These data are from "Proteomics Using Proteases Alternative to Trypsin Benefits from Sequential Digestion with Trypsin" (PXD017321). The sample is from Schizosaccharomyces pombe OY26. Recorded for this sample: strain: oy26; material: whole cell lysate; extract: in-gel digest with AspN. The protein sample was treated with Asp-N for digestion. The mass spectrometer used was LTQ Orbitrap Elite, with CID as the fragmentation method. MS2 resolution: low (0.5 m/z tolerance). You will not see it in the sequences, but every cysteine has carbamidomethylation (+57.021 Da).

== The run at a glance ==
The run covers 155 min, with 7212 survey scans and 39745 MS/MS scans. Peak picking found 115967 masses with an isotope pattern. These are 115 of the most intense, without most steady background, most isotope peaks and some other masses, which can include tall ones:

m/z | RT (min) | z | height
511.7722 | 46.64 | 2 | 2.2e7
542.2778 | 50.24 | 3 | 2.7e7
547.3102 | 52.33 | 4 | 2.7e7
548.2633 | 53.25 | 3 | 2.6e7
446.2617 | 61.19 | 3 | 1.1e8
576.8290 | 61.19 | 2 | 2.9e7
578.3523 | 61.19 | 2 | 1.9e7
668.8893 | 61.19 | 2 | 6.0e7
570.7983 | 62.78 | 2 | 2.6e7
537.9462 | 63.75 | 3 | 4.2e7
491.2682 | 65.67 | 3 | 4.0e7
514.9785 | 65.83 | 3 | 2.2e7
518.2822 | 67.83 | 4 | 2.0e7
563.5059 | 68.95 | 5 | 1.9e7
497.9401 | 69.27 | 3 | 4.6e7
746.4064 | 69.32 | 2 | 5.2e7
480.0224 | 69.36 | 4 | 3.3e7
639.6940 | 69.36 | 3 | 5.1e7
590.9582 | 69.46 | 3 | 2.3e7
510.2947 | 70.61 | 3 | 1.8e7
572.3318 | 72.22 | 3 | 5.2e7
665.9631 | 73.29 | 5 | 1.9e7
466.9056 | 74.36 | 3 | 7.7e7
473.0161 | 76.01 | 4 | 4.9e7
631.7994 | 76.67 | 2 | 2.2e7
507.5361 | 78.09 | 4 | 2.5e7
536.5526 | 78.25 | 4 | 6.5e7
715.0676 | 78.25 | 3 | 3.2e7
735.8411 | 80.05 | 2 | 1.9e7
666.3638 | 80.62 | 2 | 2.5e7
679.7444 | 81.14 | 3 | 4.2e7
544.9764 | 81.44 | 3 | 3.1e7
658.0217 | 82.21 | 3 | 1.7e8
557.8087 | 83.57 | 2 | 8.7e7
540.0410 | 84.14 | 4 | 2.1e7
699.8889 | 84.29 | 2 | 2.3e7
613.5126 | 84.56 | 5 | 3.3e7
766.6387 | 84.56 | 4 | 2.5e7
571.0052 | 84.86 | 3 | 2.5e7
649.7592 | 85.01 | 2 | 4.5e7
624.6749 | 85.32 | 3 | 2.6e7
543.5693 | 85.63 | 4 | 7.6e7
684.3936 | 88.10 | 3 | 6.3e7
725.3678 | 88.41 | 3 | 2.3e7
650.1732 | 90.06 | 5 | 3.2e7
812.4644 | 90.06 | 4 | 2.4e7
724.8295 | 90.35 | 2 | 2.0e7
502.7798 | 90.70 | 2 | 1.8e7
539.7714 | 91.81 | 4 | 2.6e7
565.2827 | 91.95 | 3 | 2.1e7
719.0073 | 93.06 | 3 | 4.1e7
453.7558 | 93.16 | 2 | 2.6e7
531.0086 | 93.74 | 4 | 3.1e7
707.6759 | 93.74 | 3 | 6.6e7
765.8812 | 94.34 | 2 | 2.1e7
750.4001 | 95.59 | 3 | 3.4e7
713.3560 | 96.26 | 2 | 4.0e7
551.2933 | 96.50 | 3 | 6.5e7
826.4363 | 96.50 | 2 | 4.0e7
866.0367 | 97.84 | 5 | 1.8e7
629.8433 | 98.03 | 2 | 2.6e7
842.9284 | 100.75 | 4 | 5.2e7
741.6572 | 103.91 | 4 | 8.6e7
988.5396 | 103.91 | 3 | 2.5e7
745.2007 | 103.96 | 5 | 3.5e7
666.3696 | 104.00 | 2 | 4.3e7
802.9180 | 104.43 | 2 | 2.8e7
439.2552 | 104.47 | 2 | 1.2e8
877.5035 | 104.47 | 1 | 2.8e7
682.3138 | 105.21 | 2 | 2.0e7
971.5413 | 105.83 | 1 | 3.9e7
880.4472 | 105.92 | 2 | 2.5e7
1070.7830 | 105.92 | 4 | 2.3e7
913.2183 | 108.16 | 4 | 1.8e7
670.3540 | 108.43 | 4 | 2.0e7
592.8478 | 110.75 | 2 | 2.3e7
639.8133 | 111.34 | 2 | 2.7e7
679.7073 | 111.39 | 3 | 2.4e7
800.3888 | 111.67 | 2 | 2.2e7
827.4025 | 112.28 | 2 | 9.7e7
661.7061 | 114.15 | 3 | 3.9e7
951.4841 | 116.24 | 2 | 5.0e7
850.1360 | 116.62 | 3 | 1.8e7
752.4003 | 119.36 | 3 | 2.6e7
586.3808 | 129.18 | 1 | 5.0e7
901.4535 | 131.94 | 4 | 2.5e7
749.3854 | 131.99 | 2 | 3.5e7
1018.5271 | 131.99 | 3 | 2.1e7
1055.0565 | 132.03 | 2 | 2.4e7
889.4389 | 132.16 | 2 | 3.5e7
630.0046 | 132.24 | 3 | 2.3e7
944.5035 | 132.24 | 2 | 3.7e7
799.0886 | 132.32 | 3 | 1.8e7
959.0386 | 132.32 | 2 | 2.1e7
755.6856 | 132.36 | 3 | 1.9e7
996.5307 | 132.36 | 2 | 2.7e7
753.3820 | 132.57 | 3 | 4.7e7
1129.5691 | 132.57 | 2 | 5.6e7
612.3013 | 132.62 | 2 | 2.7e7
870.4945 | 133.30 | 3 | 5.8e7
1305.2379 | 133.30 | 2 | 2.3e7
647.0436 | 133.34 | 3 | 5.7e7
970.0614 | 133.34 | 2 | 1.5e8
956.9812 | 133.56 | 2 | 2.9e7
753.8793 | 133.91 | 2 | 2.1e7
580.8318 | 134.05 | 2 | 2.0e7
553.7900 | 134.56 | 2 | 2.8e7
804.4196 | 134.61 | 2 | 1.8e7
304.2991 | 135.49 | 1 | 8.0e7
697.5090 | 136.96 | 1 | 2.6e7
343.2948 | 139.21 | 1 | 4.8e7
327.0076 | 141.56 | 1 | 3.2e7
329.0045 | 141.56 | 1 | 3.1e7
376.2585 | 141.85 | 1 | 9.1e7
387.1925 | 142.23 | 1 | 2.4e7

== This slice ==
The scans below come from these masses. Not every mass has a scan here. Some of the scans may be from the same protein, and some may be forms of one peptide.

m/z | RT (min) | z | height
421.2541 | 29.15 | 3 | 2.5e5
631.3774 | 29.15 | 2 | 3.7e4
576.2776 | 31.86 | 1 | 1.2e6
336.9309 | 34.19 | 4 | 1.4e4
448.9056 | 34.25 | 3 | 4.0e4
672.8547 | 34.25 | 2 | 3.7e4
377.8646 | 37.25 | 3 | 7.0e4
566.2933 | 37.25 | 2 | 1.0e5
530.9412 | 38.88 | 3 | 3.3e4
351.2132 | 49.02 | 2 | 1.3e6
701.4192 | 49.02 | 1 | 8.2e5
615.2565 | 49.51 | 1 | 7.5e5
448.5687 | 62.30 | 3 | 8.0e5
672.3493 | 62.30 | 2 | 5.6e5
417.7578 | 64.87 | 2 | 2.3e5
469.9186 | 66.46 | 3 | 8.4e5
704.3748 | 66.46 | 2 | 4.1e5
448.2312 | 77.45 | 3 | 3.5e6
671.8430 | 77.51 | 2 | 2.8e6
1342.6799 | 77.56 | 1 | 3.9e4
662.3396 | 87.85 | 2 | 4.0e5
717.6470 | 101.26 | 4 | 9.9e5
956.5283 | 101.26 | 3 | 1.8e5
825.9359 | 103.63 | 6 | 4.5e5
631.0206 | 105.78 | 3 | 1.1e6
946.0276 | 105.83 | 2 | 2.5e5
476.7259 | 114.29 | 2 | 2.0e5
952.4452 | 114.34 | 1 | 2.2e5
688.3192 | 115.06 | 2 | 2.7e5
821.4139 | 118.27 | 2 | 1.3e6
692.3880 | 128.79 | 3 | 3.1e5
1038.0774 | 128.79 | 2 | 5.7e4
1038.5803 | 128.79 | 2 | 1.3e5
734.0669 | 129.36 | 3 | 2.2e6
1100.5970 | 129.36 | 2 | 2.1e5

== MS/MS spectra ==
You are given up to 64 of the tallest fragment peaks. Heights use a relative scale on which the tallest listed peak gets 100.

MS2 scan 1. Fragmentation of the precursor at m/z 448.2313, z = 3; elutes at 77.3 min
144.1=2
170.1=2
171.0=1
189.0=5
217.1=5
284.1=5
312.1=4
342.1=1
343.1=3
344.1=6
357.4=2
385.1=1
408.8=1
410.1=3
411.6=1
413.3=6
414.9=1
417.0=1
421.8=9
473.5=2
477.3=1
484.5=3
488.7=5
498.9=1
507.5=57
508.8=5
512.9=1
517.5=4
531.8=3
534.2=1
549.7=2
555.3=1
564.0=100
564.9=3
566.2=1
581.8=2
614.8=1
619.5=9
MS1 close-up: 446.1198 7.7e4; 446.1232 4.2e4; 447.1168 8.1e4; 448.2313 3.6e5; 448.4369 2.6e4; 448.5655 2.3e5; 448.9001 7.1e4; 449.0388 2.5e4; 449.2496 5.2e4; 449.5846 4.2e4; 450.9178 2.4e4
Explained peaks: 507.5 y7^2+, 564.0 y8^2+, 217.1 b2, 517.5 b8^2+, 312.1 b3-H2O, 189.0 a2
ID: DTINWFKQKY
Estimated confidence: secure, 99%
Other candidates: nothing close
From: Large ribosomal subunit protein uL5A (rpl1101, P0CT77)

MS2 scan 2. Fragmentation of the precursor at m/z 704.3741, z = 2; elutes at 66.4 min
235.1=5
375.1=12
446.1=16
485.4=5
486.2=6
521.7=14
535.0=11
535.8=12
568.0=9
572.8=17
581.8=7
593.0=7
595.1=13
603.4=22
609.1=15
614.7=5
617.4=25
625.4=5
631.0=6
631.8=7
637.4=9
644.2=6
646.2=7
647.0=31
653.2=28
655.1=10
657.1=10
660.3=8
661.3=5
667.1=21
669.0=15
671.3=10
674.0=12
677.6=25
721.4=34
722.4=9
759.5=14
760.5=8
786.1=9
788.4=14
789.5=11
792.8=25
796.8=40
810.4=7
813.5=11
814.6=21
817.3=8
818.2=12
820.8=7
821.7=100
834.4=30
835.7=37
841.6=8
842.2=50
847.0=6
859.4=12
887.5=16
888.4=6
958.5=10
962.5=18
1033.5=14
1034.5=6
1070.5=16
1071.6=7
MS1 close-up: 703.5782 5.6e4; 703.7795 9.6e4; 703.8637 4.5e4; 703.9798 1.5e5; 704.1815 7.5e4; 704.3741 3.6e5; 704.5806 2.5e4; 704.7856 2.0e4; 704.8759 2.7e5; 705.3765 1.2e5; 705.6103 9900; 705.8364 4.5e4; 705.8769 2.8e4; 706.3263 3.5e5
Explained peaks: 721.4 y7, 834.4 y8, 962.5 y9, 1033.5 y10, 581.8 y11^2+, 647.0 y12^2+, 375.1 b3, 446.1 b4, 486.2 b9^2+, 1070.5 b10, 617.4 b11^2+, 722.4 y7 isotope, 1034.5 y10 isotope, 1071.6 b10 isotope
ID: DMQAKLGRAVYVG
Estimated confidence: secure, 99%
Other candidates: nothing close
From: Dihydroxyacetone kinase 1 (dak1, O13902)

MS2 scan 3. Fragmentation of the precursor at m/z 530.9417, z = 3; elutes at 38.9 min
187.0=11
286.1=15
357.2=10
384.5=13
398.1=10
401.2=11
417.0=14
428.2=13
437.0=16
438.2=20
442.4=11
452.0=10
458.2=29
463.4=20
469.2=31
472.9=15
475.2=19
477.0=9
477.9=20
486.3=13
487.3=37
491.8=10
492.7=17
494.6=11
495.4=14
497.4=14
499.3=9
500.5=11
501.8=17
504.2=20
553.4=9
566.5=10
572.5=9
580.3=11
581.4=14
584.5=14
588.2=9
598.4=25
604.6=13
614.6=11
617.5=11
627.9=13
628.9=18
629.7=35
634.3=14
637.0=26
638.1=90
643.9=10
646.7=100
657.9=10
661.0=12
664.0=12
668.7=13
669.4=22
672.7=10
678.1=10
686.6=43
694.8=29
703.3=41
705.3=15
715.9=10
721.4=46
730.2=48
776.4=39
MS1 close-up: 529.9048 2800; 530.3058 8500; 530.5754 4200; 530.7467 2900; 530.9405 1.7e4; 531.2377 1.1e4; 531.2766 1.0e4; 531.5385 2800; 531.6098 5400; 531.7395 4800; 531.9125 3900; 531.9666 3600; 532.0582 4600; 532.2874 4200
Explained peaks: 646.7 y13^2+, 703.3 y14^2+, 469.2 y14^3+, 187.0 b2, 357.2 b4, 463.4 b9^2+, 491.8 b10^2+, 584.5 b12^2+, 657.9 b13^2+, 686.6 b14^2+, 730.2 b15^2+, 487.3 b15^3+
ID: DAIGKARGRGGQFGSN
Estimated confidence: secure, 99%
Other candidates: nothing close
From: Mitochondrial inner membrane m-AAA protease component yta12 (yta12, Q9HGM3)

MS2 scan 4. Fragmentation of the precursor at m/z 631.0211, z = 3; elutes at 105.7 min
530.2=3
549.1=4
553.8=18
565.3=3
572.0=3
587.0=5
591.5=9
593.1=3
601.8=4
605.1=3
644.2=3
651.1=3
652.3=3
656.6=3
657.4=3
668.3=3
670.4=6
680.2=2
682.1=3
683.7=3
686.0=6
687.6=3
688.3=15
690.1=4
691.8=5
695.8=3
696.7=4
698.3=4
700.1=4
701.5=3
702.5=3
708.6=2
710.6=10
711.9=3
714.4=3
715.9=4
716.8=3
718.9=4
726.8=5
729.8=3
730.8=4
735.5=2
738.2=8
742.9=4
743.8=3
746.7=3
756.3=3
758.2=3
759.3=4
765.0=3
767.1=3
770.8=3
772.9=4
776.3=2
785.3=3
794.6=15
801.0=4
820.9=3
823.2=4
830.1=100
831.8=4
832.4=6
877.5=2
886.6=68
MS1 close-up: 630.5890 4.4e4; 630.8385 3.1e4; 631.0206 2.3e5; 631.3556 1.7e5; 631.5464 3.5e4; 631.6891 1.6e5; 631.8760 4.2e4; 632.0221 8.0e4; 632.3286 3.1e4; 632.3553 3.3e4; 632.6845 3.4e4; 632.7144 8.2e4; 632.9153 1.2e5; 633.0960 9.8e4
Explained peaks: 688.3 b13^2+, 738.2 b14^2+, 830.1 b16^2+, 553.8 b16^3+, 886.6 b17^2+, 591.5 b17^3+, 794.6 b15^2+ or y15-H2O^2+
ID: DLGTACGKLFRVGVLAIT
Estimated confidence: probable, 90%
Other candidates: nothing close
From: Large ribosomal subunit protein eL30A (rpl3001, P52808)

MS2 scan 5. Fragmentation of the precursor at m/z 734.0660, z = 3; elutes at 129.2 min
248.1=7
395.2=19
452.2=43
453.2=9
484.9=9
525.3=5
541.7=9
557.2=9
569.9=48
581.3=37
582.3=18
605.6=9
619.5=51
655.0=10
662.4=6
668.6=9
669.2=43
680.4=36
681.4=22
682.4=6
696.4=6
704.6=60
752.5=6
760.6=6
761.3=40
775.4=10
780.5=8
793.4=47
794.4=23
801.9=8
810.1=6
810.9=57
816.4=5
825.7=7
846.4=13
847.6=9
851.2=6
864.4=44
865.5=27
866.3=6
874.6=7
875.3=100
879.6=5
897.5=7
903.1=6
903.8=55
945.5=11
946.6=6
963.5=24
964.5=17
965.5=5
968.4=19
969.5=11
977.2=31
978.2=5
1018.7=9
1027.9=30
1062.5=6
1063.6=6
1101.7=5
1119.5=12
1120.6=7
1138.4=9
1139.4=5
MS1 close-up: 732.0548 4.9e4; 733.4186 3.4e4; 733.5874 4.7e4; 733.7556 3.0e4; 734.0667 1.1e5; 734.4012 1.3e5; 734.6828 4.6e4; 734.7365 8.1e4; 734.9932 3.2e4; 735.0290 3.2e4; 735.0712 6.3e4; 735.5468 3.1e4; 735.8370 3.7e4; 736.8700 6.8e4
Explained peaks: 248.1 y2, 395.2 y3, 452.2 y4, 581.3 y5, 680.4 y6, 793.4 y7, 864.4 y8, 963.5 y9, 1062.5 y10, 1119.5 y11, 557.2 b5, 968.4 b10, 484.9 b10^2+, 541.7 b11^2+, 1138.4 b12, 569.9 b12^2+, 619.5 b13^2+, 669.2 b14^2+, 704.6 b15^2+, 761.3 b16^2+, 810.9 b17^2+, 875.3 b18^2+, 903.8 b19^2+, 977.2 b20^2+, 1027.9 b21^2+, 662.4 y6-H2O, 775.4 y7-H2O, 846.4 y8-H2O, 945.5 y9-H2O, 1101.7 y11-H2O, 1018.7 b21-H2O^2+, 453.2 y4 isotope, 582.3 y5 isotope, 794.4 y7 isotope, 847.6 y8-H2O isotope, 865.5 y8 isotope, 964.5 y9 isotope, 969.5 b10 isotope, 1139.4 b12 isotope
ID: DDVKVPDAGALGVVAIVEGFTK
Estimated confidence: secure, 99%
Other candidates: nothing close
From: Dihydroxyacetone kinase 1 (dak1, O13902)

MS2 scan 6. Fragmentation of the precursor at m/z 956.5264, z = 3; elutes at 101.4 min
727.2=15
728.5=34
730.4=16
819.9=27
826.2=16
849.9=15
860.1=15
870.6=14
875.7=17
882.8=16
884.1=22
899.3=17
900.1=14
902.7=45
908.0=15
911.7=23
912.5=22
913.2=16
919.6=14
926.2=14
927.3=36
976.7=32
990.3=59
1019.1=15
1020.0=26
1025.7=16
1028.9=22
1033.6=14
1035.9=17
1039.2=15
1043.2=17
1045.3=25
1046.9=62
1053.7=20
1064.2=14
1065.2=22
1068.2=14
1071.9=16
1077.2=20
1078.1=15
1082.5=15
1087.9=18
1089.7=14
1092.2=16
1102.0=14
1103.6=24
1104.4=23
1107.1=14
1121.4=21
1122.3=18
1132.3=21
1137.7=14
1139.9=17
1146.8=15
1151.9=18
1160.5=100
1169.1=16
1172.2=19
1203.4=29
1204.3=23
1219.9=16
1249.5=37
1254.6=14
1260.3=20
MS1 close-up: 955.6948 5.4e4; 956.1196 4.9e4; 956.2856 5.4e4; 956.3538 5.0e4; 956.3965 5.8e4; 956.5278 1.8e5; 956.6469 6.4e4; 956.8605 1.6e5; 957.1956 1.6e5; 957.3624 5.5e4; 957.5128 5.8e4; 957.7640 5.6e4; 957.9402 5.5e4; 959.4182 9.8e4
Explained peaks: 1249.5 y23^2+, 884.1 b15^2+, 990.3 b17^2+, 1046.9 b18^2+, 1160.5 b20^2+, 1260.3 b22^2+, 902.7 b24^3+
ID: (+42.01)-AEKAQNPMKELRISKLVLNISLGESG
Estimated confidence: probable, 90%
Other candidates: nothing close
From: Large ribosomal subunit protein uL5A (rpl1101, P0CT77)

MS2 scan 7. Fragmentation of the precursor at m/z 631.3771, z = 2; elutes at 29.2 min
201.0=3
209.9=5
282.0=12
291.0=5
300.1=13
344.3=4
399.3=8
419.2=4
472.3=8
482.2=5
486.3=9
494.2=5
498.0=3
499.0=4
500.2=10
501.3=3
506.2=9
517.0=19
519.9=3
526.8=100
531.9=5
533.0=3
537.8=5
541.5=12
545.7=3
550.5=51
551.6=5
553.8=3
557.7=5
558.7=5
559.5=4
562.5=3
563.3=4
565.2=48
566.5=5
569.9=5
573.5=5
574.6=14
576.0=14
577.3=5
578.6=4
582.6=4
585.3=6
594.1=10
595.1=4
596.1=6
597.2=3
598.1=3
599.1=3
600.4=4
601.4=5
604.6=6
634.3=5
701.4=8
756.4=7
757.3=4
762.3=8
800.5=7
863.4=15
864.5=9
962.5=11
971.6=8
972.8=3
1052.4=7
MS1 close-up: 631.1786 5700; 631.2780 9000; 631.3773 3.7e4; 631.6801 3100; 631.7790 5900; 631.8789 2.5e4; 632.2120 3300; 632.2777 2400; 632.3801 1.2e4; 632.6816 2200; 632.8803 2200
Explained peaks: 291.0 y3, 419.2 y4, 506.2 y5, 634.3 y6, 762.3 y7, 863.4 y8, 962.5 y9, 201.0 b2, 300.1 b3, 500.2 b5, 756.4 b7, 971.6 b9, 486.3 b9^2+, 550.5 b10^2+, 594.1 b11^2+, 282.0 b3-H2O, 482.2 b5-H2O, 472.3 a5, 501.3 b5 isotope, 757.3 b7 isotope, 864.5 y8 isotope
ID: (+42.01)-ASVVTKKSKKSG
Estimated confidence: secure, 99%
Other candidates: nothing close
From: Large ribosomal subunit protein eL30A (rpl3001, P52808)

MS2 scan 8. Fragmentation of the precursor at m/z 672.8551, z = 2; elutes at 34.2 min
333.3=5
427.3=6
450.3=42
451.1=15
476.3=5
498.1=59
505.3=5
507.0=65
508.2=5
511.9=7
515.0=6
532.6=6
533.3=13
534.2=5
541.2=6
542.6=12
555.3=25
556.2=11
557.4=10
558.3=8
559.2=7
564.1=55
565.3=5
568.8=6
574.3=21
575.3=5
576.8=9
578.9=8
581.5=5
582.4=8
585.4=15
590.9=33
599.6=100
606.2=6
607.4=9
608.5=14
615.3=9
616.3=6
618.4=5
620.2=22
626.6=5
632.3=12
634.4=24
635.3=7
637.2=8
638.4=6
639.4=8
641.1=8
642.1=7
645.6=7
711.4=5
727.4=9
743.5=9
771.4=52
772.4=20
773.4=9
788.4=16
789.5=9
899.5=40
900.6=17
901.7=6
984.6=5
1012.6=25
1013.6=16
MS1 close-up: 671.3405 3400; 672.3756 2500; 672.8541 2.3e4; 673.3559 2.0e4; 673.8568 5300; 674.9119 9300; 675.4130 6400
Explained peaks: 333.3 y3, 574.3 y5, 711.4 y6, 533.3 b5, 634.4 b6, 771.4 b7, 899.5 b8, 450.3 b8^2+, 1012.6 b9, 507.0 b9^2+, 564.1 b10^2+, 599.6 b11^2+, 505.3 a5, 984.6 a9, 534.2 b5 isotope, 575.3 y5 isotope, 635.3 b6 isotope, 772.4 b7 isotope, 900.6 b8 isotope, 1013.6 b9 isotope
ID: GRVGYTHKINAE
Estimated confidence: secure, 99%
Other candidates: nothing close
From: Large ribosomal subunit protein uL5A (rpl1101, P0CT77)

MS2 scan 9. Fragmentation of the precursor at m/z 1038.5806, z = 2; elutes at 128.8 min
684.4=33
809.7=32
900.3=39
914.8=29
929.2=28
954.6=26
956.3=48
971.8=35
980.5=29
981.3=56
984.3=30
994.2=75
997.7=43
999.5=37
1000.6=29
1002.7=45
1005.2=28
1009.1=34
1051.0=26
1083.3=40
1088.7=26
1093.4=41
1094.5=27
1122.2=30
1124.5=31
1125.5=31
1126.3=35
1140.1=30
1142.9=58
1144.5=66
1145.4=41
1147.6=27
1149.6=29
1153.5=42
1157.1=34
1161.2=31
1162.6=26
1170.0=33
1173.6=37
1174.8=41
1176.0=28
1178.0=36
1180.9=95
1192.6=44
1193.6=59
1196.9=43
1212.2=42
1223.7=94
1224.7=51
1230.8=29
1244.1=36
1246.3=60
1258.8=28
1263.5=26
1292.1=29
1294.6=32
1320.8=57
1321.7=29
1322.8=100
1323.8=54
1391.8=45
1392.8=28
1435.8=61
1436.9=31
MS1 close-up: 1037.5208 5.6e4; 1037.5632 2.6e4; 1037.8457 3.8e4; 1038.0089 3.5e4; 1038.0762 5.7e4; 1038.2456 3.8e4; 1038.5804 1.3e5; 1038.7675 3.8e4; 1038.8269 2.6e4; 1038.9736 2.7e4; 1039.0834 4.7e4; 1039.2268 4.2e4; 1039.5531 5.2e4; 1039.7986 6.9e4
Explained peaks: 1192.6 y12, 1320.8 y13, 1391.8 y14, 809.7 y16^2+, 980.5 y19^2+, 684.4 b6, 1223.7 b11, 1322.8 b12, 1435.8 b13, 1224.7 b11 isotope, 1321.7 y13 isotope, 1323.8 b12 isotope, 1392.8 y14 isotope, 1436.9 b13 isotope
ID: DNIDLIAKRLAVLTSGFTGA isolated at M+1
Estimated confidence: probable, 90%
Other candidates: nothing close
From: Mitochondrial inner membrane m-AAA protease component yta12 (yta12, Q9HGM3)

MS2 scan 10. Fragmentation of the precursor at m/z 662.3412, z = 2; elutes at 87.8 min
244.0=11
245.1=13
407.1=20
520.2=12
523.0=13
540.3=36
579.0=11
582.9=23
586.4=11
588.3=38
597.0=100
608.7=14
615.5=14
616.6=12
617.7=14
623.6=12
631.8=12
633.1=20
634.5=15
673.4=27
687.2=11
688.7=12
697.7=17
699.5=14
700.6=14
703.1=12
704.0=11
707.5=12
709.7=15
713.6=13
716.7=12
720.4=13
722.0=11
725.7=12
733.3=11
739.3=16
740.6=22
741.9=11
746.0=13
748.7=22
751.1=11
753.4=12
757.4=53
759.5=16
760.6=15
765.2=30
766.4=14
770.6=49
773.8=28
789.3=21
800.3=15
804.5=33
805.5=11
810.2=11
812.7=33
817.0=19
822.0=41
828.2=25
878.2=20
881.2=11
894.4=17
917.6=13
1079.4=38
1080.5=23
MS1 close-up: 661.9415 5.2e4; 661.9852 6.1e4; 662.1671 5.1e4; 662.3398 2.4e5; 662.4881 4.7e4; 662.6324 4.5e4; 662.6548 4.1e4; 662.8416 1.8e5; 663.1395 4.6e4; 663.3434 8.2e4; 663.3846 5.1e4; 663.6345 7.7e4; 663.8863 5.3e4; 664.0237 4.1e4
Explained peaks: 245.1 y2, 586.4 y5, 673.4 y6, 804.5 y7, 917.6 y8, 1080.5 y9, 244.0 b2, 407.1 b3, 520.2 b4, 894.4 b7, 1079.4 b9, 540.3 b9^2+, 597.0 b10^2+, 805.5 y7 isotope
ID: DQYLMSRGQIL
Estimated confidence: secure, 99%
Other candidates: nothing close
From: Mitochondrial inner membrane m-AAA protease component yta12 (yta12, Q9HGM3)

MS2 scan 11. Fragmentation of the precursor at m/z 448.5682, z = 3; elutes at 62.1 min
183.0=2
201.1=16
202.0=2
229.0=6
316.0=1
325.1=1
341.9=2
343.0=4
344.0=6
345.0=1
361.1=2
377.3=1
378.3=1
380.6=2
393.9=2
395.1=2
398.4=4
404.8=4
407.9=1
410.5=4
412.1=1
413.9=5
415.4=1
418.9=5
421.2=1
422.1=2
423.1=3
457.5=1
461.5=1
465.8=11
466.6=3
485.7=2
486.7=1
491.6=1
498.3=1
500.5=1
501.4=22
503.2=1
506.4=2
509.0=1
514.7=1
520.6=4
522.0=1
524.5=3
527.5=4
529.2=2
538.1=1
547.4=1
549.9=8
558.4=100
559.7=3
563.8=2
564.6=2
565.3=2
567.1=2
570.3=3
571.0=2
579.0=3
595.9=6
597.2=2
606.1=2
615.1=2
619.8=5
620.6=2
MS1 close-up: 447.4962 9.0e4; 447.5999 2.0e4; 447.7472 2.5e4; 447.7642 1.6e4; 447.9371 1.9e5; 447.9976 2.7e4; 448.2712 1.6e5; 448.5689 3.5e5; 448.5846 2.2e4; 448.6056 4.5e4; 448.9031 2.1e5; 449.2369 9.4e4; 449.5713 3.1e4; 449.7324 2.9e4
Explained peaks: 465.8 y9^2+, 501.4 y10^2+, 558.4 y11^2+, 229.0 b2, 343.0 b3, 201.1 a2
ID: DLNAAVEEARKGA
Estimated confidence: secure, 99%
Other candidates: nothing close
From: Dihydroxyacetone kinase 1 (dak1, O13902)

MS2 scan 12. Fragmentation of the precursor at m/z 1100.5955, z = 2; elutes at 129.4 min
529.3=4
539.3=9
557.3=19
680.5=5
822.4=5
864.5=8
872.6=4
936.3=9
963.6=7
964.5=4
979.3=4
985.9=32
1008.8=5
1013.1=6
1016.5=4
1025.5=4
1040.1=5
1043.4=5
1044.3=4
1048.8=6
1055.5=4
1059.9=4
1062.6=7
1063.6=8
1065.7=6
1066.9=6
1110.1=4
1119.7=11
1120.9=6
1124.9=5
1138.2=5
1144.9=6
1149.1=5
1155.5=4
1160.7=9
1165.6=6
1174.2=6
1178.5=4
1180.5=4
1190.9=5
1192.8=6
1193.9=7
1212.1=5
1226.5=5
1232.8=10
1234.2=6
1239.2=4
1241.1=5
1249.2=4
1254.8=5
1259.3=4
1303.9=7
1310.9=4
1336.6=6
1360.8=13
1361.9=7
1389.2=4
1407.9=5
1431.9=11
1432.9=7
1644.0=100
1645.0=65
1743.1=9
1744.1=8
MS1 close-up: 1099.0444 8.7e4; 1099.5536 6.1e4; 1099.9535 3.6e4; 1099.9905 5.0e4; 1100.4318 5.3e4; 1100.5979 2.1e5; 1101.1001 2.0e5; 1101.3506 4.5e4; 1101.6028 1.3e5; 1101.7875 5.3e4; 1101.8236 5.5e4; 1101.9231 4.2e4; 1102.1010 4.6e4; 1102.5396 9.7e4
Same neutral mass as scan 5, in a different charge state and at about the same time. Recurring here: that scan's b5, y6, y8, y9, y10 and y11.
Explained peaks: 680.5 y6, 864.5 y8, 963.6 y9, 1062.6 y10, 1119.7 y11, 1232.8 y12, 1303.9 y13, 1360.8 y14, 1431.9 y15, 1644.0 y17, 1743.1 y18, 936.3 y19^2+, 985.9 y20^2+, 557.3 b5, 1407.9 b15, 539.3 b5-H2O, 822.4 b8-H2O, 1063.6 b11-H2O, 529.3 a5, 964.5 y9 isotope, 1120.9 y11 isotope, 1361.9 y14 isotope, 1432.9 y15 isotope, 1645.0 y17 isotope, 1744.1 y18 isotope
ID: DDVKVPDAGALGVVAIVEGFTK
Estimated confidence: secure, 99%
Other candidates: nothing close
From: Dihydroxyacetone kinase 1 (dak1, O13902)

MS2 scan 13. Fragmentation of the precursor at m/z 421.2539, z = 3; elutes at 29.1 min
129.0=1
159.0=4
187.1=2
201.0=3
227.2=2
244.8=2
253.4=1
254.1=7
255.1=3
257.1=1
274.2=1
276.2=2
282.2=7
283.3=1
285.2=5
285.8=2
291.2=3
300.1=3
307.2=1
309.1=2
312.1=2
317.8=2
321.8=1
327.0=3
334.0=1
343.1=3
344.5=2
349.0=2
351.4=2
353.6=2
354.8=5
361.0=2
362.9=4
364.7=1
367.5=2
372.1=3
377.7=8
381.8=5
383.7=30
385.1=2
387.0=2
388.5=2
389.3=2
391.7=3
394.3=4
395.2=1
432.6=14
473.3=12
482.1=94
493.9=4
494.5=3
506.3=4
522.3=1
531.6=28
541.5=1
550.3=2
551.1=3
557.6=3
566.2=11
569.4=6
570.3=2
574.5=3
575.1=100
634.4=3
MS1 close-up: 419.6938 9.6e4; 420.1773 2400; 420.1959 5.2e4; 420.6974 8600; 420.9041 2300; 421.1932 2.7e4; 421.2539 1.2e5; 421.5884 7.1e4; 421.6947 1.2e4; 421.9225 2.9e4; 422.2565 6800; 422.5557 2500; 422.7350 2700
Same neutral mass as scan 7, at another charge and at about the same time. Shared peaks include scan 7's b2, b3, y3, y5 and y6.
Explained peaks: 291.2 y3, 506.3 y5, 634.4 y6, 381.8 y7^2+, 432.6 y8^2+, 482.1 y9^2+, 531.6 y10^2+, 575.1 y11^2+, 383.7 y11^3+, 201.0 b2, 300.1 b3, 473.3 y9-NH3^2+ or y9-H2O^2+, 566.2 y11-H2O^2+ or y11-NH3^2+
ID: (+42.01)-ASVVTKKSKKSG
Estimated confidence: secure, 99%
Other candidates: nothing close
From: Large ribosomal subunit protein eL30A (rpl3001, P52808)

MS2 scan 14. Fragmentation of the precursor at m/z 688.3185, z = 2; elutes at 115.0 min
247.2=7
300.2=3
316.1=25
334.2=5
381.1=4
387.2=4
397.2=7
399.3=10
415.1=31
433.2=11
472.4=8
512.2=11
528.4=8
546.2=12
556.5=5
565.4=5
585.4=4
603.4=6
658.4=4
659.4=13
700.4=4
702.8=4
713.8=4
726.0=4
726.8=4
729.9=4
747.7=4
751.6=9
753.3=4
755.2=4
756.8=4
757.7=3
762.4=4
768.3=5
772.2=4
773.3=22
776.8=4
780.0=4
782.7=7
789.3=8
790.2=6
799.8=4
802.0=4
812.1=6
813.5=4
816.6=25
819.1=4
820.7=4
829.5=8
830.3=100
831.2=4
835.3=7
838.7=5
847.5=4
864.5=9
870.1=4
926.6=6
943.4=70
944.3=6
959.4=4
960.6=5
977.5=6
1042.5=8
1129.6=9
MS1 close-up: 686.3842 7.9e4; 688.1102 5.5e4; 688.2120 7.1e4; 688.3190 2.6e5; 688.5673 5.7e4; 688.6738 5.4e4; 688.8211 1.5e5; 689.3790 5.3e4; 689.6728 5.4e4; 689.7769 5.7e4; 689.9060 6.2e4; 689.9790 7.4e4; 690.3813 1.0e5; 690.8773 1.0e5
Explained peaks: 399.3 y3, 512.2 y4, 659.4 y5, 773.3 y6, 387.2 y6^2+, 830.3 y7, 943.4 y8, 472.4 y8^2+, 1042.5 y9, 1129.6 y10, 247.2 b2, 334.2 b3, 433.2 b4, 546.2 b5, 864.5 b8, 977.5 b9, 381.1 y3-H2O, 316.1 b3-H2O, 415.1 b4-H2O, 959.4 b9-H2O, 831.2 y7 isotope, 944.3 y8 isotope
ID: DMSVIGNFLENH
Estimated confidence: secure, 99%
Other candidates: nothing close
From: Alpha-amylase 1 (aah1, O74922)

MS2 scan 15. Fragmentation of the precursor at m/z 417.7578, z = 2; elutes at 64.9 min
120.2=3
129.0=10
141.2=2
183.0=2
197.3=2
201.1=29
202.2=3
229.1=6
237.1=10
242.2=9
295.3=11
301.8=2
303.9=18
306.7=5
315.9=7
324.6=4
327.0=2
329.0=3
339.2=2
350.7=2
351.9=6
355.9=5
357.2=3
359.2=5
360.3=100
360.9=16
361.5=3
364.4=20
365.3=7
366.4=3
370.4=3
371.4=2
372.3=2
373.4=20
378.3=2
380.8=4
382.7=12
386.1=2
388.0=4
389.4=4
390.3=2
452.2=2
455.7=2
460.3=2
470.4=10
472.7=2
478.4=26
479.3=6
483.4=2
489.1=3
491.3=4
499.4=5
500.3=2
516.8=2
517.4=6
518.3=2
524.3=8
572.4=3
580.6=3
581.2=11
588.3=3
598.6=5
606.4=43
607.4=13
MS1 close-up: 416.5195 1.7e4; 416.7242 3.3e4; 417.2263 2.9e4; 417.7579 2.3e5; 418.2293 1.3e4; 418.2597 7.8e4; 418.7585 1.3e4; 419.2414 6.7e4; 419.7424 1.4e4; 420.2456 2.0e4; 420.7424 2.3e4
Explained peaks: 237.1 y2, 478.4 y4, 606.4 y5, 303.9 y5^2+, 360.3 y6^2+, 229.1 b2, 357.2 b3, 470.4 b4, 598.6 b5, 373.4 b6^2+, 452.2 b4-H2O, 201.1 a2, 120.2 imm. F, 479.3 y4 isotope, 607.4 y5 isotope
ID: DIKIKFA
Estimated confidence: probable, 95%
Other candidates: nothing close
From: Mitochondrial inner membrane m-AAA protease component yta12 (yta12, Q9HGM3)

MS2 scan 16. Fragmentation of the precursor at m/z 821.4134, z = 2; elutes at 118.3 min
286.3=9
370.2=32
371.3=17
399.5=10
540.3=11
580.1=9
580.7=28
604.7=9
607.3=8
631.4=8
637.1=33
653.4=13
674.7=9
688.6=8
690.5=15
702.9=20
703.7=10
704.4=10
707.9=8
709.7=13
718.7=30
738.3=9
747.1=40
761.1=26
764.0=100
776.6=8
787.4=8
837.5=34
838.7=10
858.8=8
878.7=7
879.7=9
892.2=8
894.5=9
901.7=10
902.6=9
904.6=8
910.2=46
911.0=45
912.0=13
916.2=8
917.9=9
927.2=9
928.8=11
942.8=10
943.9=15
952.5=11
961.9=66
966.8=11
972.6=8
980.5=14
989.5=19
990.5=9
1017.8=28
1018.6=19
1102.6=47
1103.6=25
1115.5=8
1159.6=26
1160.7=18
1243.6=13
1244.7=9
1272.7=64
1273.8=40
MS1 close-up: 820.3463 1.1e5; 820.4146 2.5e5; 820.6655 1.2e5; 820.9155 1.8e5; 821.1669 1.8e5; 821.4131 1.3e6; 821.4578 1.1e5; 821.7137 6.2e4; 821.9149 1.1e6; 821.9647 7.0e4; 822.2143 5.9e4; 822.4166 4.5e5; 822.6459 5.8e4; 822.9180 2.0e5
Explained peaks: 370.2 y3, 540.3 y5, 653.4 y6, 837.5 y8, 952.5 y9, 1115.5 y10, 1243.6 y11, 707.9 y13^2+, 764.0 y14^2+, 286.3 b3, 690.5 b6, 989.5 b9, 1102.6 b10, 1159.6 b11, 1272.7 b12, 637.1 b12^2+, 718.7 b13^2+, 747.1 b14^2+, 787.4 b7-H2O, 972.6 b9-NH3, 990.5 b9 isotope, 1103.6 b10 isotope, 1160.7 b11 isotope, 1244.7 y11 isotope, 1273.8 b12 isotope
ID: DLGIKYDPSIGIYGM
Estimated confidence: secure, 99%
Other candidates: nothing close
From: Large ribosomal subunit protein uL5A (rpl1101, P0CT77)

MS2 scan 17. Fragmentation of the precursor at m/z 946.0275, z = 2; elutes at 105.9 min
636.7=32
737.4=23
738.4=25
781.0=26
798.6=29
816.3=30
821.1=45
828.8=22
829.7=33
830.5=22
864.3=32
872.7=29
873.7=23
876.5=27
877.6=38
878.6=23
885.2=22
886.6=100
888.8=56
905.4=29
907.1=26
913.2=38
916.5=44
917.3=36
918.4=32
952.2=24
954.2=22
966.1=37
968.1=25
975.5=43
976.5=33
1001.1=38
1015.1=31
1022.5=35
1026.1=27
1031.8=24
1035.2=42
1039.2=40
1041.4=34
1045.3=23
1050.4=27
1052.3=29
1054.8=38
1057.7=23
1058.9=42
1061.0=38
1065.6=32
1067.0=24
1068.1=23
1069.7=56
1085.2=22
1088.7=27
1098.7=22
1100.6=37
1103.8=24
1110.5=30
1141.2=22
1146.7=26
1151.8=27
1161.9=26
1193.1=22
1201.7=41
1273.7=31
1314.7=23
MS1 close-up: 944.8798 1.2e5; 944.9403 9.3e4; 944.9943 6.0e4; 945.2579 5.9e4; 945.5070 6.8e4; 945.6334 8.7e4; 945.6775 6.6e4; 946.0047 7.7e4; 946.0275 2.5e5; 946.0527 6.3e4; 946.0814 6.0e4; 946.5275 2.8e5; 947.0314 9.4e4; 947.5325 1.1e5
Explained peaks: 975.5 y9, 1088.7 y10, 1273.7 y12, 888.8 y17^2+, 916.5 b9, 976.5 y9 isotope
ID: DLGTACGKLFRVGVLAIT
Estimated confidence: probable, 90%
Other candidates: nothing close
From: Large ribosomal subunit protein eL30A (rpl3001, P52808)

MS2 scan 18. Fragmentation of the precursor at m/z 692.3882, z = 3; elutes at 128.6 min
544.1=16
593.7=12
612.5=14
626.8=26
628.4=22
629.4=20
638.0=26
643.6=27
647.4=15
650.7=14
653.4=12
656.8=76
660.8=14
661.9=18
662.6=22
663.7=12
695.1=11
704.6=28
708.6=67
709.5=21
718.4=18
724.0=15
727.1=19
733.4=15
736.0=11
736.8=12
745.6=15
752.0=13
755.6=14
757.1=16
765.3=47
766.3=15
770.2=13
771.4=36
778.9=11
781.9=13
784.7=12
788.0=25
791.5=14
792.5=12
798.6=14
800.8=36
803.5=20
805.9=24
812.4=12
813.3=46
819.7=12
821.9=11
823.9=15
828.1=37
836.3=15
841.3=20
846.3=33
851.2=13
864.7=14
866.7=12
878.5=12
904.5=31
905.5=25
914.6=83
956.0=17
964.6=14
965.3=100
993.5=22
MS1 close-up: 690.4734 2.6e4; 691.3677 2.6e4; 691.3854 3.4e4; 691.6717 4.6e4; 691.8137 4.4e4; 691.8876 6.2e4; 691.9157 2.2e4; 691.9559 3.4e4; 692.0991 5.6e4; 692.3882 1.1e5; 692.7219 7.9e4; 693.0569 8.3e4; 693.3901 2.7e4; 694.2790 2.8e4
Explained peaks: 612.5 b11^2+, 661.9 b12^2+, 718.4 b13^2+, 812.4 b15^2+, 914.6 b17^2+, 965.3 b18^2+
ID: DNIDLIAKRLAVLTSGFTGA
Estimated confidence: secure, 99%
Other candidates: nothing close
From: Mitochondrial inner membrane m-AAA protease component yta12 (yta12, Q9HGM3)

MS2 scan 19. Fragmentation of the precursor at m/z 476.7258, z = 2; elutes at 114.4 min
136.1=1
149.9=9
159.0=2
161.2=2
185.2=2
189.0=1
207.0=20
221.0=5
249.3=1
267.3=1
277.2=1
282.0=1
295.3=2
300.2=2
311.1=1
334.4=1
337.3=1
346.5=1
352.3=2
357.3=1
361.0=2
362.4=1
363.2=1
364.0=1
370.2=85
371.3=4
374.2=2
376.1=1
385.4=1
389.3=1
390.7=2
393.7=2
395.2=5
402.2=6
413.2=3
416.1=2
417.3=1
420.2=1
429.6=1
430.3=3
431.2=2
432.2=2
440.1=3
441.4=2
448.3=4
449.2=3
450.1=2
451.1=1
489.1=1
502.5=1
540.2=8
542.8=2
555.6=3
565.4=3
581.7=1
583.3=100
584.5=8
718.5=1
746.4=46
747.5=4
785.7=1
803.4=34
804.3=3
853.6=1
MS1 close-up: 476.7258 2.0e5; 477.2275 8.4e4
Against scan 16, the neutral mass is about 689.38 Da lighter. The peaks in common include that scan's y3 and y5. Shifted by that mass: scan 16's b10 to 413.2 (b4 here), b12 to 583.3 (b6 here).
Explained peaks: 149.9 y1, 207.0 y2, 370.2 y3, 540.2 y5, 413.2 b4, 583.3 b6, 746.4 b7, 803.4 b8, 395.2 b4-H2O, 371.3 y3 isotope, 747.5 b7 isotope, 804.3 b8 isotope
ID: DPSIGIYGM
Estimated confidence: secure, 99%
Other candidates: nothing close
From: Large ribosomal subunit protein uL5A (rpl1101, P0CT77)

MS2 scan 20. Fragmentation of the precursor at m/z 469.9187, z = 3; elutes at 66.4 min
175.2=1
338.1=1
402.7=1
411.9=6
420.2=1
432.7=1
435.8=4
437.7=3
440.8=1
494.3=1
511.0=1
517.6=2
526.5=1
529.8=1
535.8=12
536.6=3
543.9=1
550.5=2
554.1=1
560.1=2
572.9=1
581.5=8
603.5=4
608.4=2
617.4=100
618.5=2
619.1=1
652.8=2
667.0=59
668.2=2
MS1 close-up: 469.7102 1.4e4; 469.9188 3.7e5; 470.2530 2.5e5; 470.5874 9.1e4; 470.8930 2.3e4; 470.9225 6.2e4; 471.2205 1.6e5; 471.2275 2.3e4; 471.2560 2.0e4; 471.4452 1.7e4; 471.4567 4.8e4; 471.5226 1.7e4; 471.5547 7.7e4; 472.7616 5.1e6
Explained peaks: 581.5 y11^2+, 535.8 b10^2+, 617.4 b11^2+, 667.0 b12^2+
ID: DMQAKLGRAVYVG
Estimated confidence: secure, 99%
Other candidates: nothing close
From: Dihydroxyacetone kinase 1 (dak1, O13902)

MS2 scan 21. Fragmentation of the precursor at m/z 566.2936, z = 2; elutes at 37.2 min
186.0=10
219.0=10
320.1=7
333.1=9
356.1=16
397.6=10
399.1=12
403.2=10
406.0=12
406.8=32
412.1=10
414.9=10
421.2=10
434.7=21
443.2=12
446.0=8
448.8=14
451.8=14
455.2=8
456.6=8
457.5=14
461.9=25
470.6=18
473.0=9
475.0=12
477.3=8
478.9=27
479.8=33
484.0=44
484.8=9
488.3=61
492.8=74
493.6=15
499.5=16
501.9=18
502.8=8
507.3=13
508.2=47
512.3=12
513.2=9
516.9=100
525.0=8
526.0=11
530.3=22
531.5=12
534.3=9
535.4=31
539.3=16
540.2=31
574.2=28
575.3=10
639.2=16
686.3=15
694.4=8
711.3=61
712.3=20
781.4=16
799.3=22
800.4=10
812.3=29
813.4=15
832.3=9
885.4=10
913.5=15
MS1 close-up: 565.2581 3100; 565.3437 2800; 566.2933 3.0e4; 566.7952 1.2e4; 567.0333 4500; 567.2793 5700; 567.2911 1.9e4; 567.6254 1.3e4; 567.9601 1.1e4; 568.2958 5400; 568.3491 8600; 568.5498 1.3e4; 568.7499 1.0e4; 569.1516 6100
Relative to scan 8, the neutral mass is about 213.12 Da lighter. Shared peaks include scan 8's y3, y5 and y6. Moved by the same mass, divided by the ion's charge: that scan's b5 to 320.1 (b3 here), b6 to 421.2 (b4 here), b8 to 686.3 (b6 here), b9 to 799.3 (b7 here), b11^2+ to 492.8 (b9^2+ here).
Explained peaks: 219.0 y2, 333.1 y3, 446.0 y4, 574.2 y5, 711.3 y6, 356.1 y6^2+, 812.3 y7, 406.8 y7^2+, 488.3 y8^2+, 516.9 y9^2+, 320.1 b3, 421.2 b4, 686.3 b6, 799.3 b7, 913.5 b8, 492.8 b9^2+, 403.2 b4-H2O, 540.2 b5-H2O, 781.4 b7-H2O, 575.3 y5 isotope, 712.3 y6 isotope, 800.4 b7 isotope, 813.4 y7 isotope
ID: VGYTHKINAE
Estimated confidence: secure, 99%
Other candidates: nothing close
From: Large ribosomal subunit protein uL5A (rpl1101, P0CT77)

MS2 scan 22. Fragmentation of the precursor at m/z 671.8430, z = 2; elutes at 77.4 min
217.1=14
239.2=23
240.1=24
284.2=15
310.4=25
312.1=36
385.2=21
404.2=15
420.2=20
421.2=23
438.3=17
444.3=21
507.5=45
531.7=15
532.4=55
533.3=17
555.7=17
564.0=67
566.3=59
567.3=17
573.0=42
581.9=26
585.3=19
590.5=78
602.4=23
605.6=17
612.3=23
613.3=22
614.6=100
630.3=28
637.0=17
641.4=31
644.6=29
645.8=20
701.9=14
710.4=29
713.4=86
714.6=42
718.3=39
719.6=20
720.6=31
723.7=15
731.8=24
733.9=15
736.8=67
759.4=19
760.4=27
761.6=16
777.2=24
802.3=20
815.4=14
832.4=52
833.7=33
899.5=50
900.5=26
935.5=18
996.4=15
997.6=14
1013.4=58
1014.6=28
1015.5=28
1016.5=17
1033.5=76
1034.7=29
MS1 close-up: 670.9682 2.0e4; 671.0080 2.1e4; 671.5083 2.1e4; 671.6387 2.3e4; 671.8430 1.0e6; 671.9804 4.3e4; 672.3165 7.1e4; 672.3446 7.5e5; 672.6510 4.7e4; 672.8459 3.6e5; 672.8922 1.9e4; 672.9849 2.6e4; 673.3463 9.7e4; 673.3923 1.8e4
The same neutral mass as scan 1, at another charge and at about the same time. Recurring here: that scan's b2, y7^2+ and y8^2+.
Explained peaks: 438.3 y3, 566.3 y4, 713.4 y5, 899.5 y6, 1013.4 y7, 507.5 y7^2+, 564.0 y8^2+, 614.6 y9^2+, 217.1 b2, 444.3 b4, 630.3 b5, 777.2 b6, 1033.5 b8, 420.2 y3-H2O, 312.1 b3-H2O, 612.3 b5-H2O, 759.4 b6-H2O, 760.4 b6-NH3, 1015.5 b8-H2O, 567.3 y4 isotope, 714.6 y5 isotope, 900.5 y6 isotope, 1014.6 y7 isotope
ID: DTINWFKQKY
Estimated confidence: secure, 99%
Other candidates: nothing close
From: Large ribosomal subunit protein uL5A (rpl1101, P0CT77)

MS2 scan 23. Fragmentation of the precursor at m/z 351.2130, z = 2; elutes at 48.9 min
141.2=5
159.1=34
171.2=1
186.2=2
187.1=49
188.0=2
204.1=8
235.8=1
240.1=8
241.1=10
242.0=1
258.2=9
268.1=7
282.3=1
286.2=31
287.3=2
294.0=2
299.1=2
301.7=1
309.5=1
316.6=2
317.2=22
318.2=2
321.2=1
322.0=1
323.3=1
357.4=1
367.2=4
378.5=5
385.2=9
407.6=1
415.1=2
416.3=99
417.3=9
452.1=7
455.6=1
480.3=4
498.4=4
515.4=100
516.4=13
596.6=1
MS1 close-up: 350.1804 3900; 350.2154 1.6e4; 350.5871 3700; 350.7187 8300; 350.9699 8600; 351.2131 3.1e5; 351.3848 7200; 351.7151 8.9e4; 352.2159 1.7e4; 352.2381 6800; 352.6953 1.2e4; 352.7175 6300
Explained peaks: 204.1 y2, 317.2 y3, 416.3 y4, 515.4 y5, 187.1 b2, 286.2 b3, 385.2 b4, 268.1 b3-H2O, 367.2 b4-H2O, 480.3 b5-H2O, 159.1 a2, 258.2 a3, 417.3 y4 isotope, 516.4 y5 isotope
ID: DAVVLGK
Estimated confidence: secure, 99%
Other candidates: nothing close
From: Large ribosomal subunit protein uL5A (rpl1101, P0CT77)

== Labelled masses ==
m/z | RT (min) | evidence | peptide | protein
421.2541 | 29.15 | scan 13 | (+42.01)-ASVVTKKSKKSG | rpl3001
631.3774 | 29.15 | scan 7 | (+42.01)-ASVVTKKSKKSG | rpl3001
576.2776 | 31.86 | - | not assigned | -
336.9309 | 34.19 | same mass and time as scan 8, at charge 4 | GRVGYTHKINAE | rpl1101
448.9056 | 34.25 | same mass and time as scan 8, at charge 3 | GRVGYTHKINAE | rpl1101
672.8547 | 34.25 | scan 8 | GRVGYTHKINAE | rpl1101
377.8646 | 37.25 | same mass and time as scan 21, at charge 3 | VGYTHKINAE | rpl1101
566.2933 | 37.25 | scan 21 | VGYTHKINAE | rpl1101
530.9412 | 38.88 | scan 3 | DAIGKARGRGGQFGSN | yta12
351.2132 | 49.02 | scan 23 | DAVVLGK | rpl1101
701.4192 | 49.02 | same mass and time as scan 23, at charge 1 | DAVVLGK | rpl1101
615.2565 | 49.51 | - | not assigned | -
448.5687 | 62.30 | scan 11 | DLNAAVEEARKGA | dak1
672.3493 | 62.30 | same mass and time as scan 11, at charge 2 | DLNAAVEEARKGA | dak1
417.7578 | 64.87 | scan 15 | DIKIKFA | yta12
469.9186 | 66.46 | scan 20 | DMQAKLGRAVYVG | dak1
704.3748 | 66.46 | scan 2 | DMQAKLGRAVYVG | dak1
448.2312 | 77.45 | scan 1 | DTINWFKQKY | rpl1101
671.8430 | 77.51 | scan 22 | DTINWFKQKY | rpl1101
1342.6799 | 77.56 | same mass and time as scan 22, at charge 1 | DTINWFKQKY | rpl1101
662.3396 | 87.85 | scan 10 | DQYLMSRGQIL | yta12
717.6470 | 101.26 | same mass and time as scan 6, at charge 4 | (+42.01)-AEKAQNPMKELRISKLVLNISLGESG | rpl1101
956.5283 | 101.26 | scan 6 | (+42.01)-AEKAQNPMKELRISKLVLNISLGESG | rpl1101
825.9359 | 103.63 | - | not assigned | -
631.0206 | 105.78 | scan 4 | DLGTACGKLFRVGVLAIT | rpl3001
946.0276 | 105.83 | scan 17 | DLGTACGKLFRVGVLAIT | rpl3001
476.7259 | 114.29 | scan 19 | DPSIGIYGM | rpl1101
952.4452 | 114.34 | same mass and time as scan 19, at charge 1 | DPSIGIYGM | rpl1101
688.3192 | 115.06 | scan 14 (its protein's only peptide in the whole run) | DMSVIGNFLENH | aah1 (rests on one peptide)
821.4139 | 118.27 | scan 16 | DLGIKYDPSIGIYGM | rpl1101
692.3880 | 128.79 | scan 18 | DNIDLIAKRLAVLTSGFTGA | yta12
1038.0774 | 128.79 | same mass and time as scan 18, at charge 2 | DNIDLIAKRLAVLTSGFTGA | yta12
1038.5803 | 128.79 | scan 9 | DNIDLIAKRLAVLTSGFTGA isolated at M+1 | yta12
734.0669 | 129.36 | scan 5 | DDVKVPDAGALGVVAIVEGFTK | dak1
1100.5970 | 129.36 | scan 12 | DDVKVPDAGALGVVAIVEGFTK | dak1

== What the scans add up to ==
- Scans 1, 6, 8, 16, 19, 21, 22 and 23: 7 peptides of Large ribosomal subunit protein uL5A (rpl1101, P0CT77). These scans cover residues 2-27, 111-125 and 146-174 of its 174 residues.
- Scans 2, 5, 11, 12 and 20: 3 peptides of Dihydroxyacetone kinase 1 (dak1, O13902). These scans cover residues 529-541 and 546-580 of its 580 residues.
- Scans 3, 9, 10, 15 and 18: 4 peptides of Mitochondrial inner membrane m-AAA protease component yta12 (yta12, Q9HGM3). These scans cover residues 290-296, 398-413, 487-506 and 599-609 of its 773 residues.
- Scans 4, 7, 13 and 17: 2 peptides of Large ribosomal subunit protein eL30A (rpl3001, P52808). These scans cover residues 2-13 and 82-99 of its 109 residues.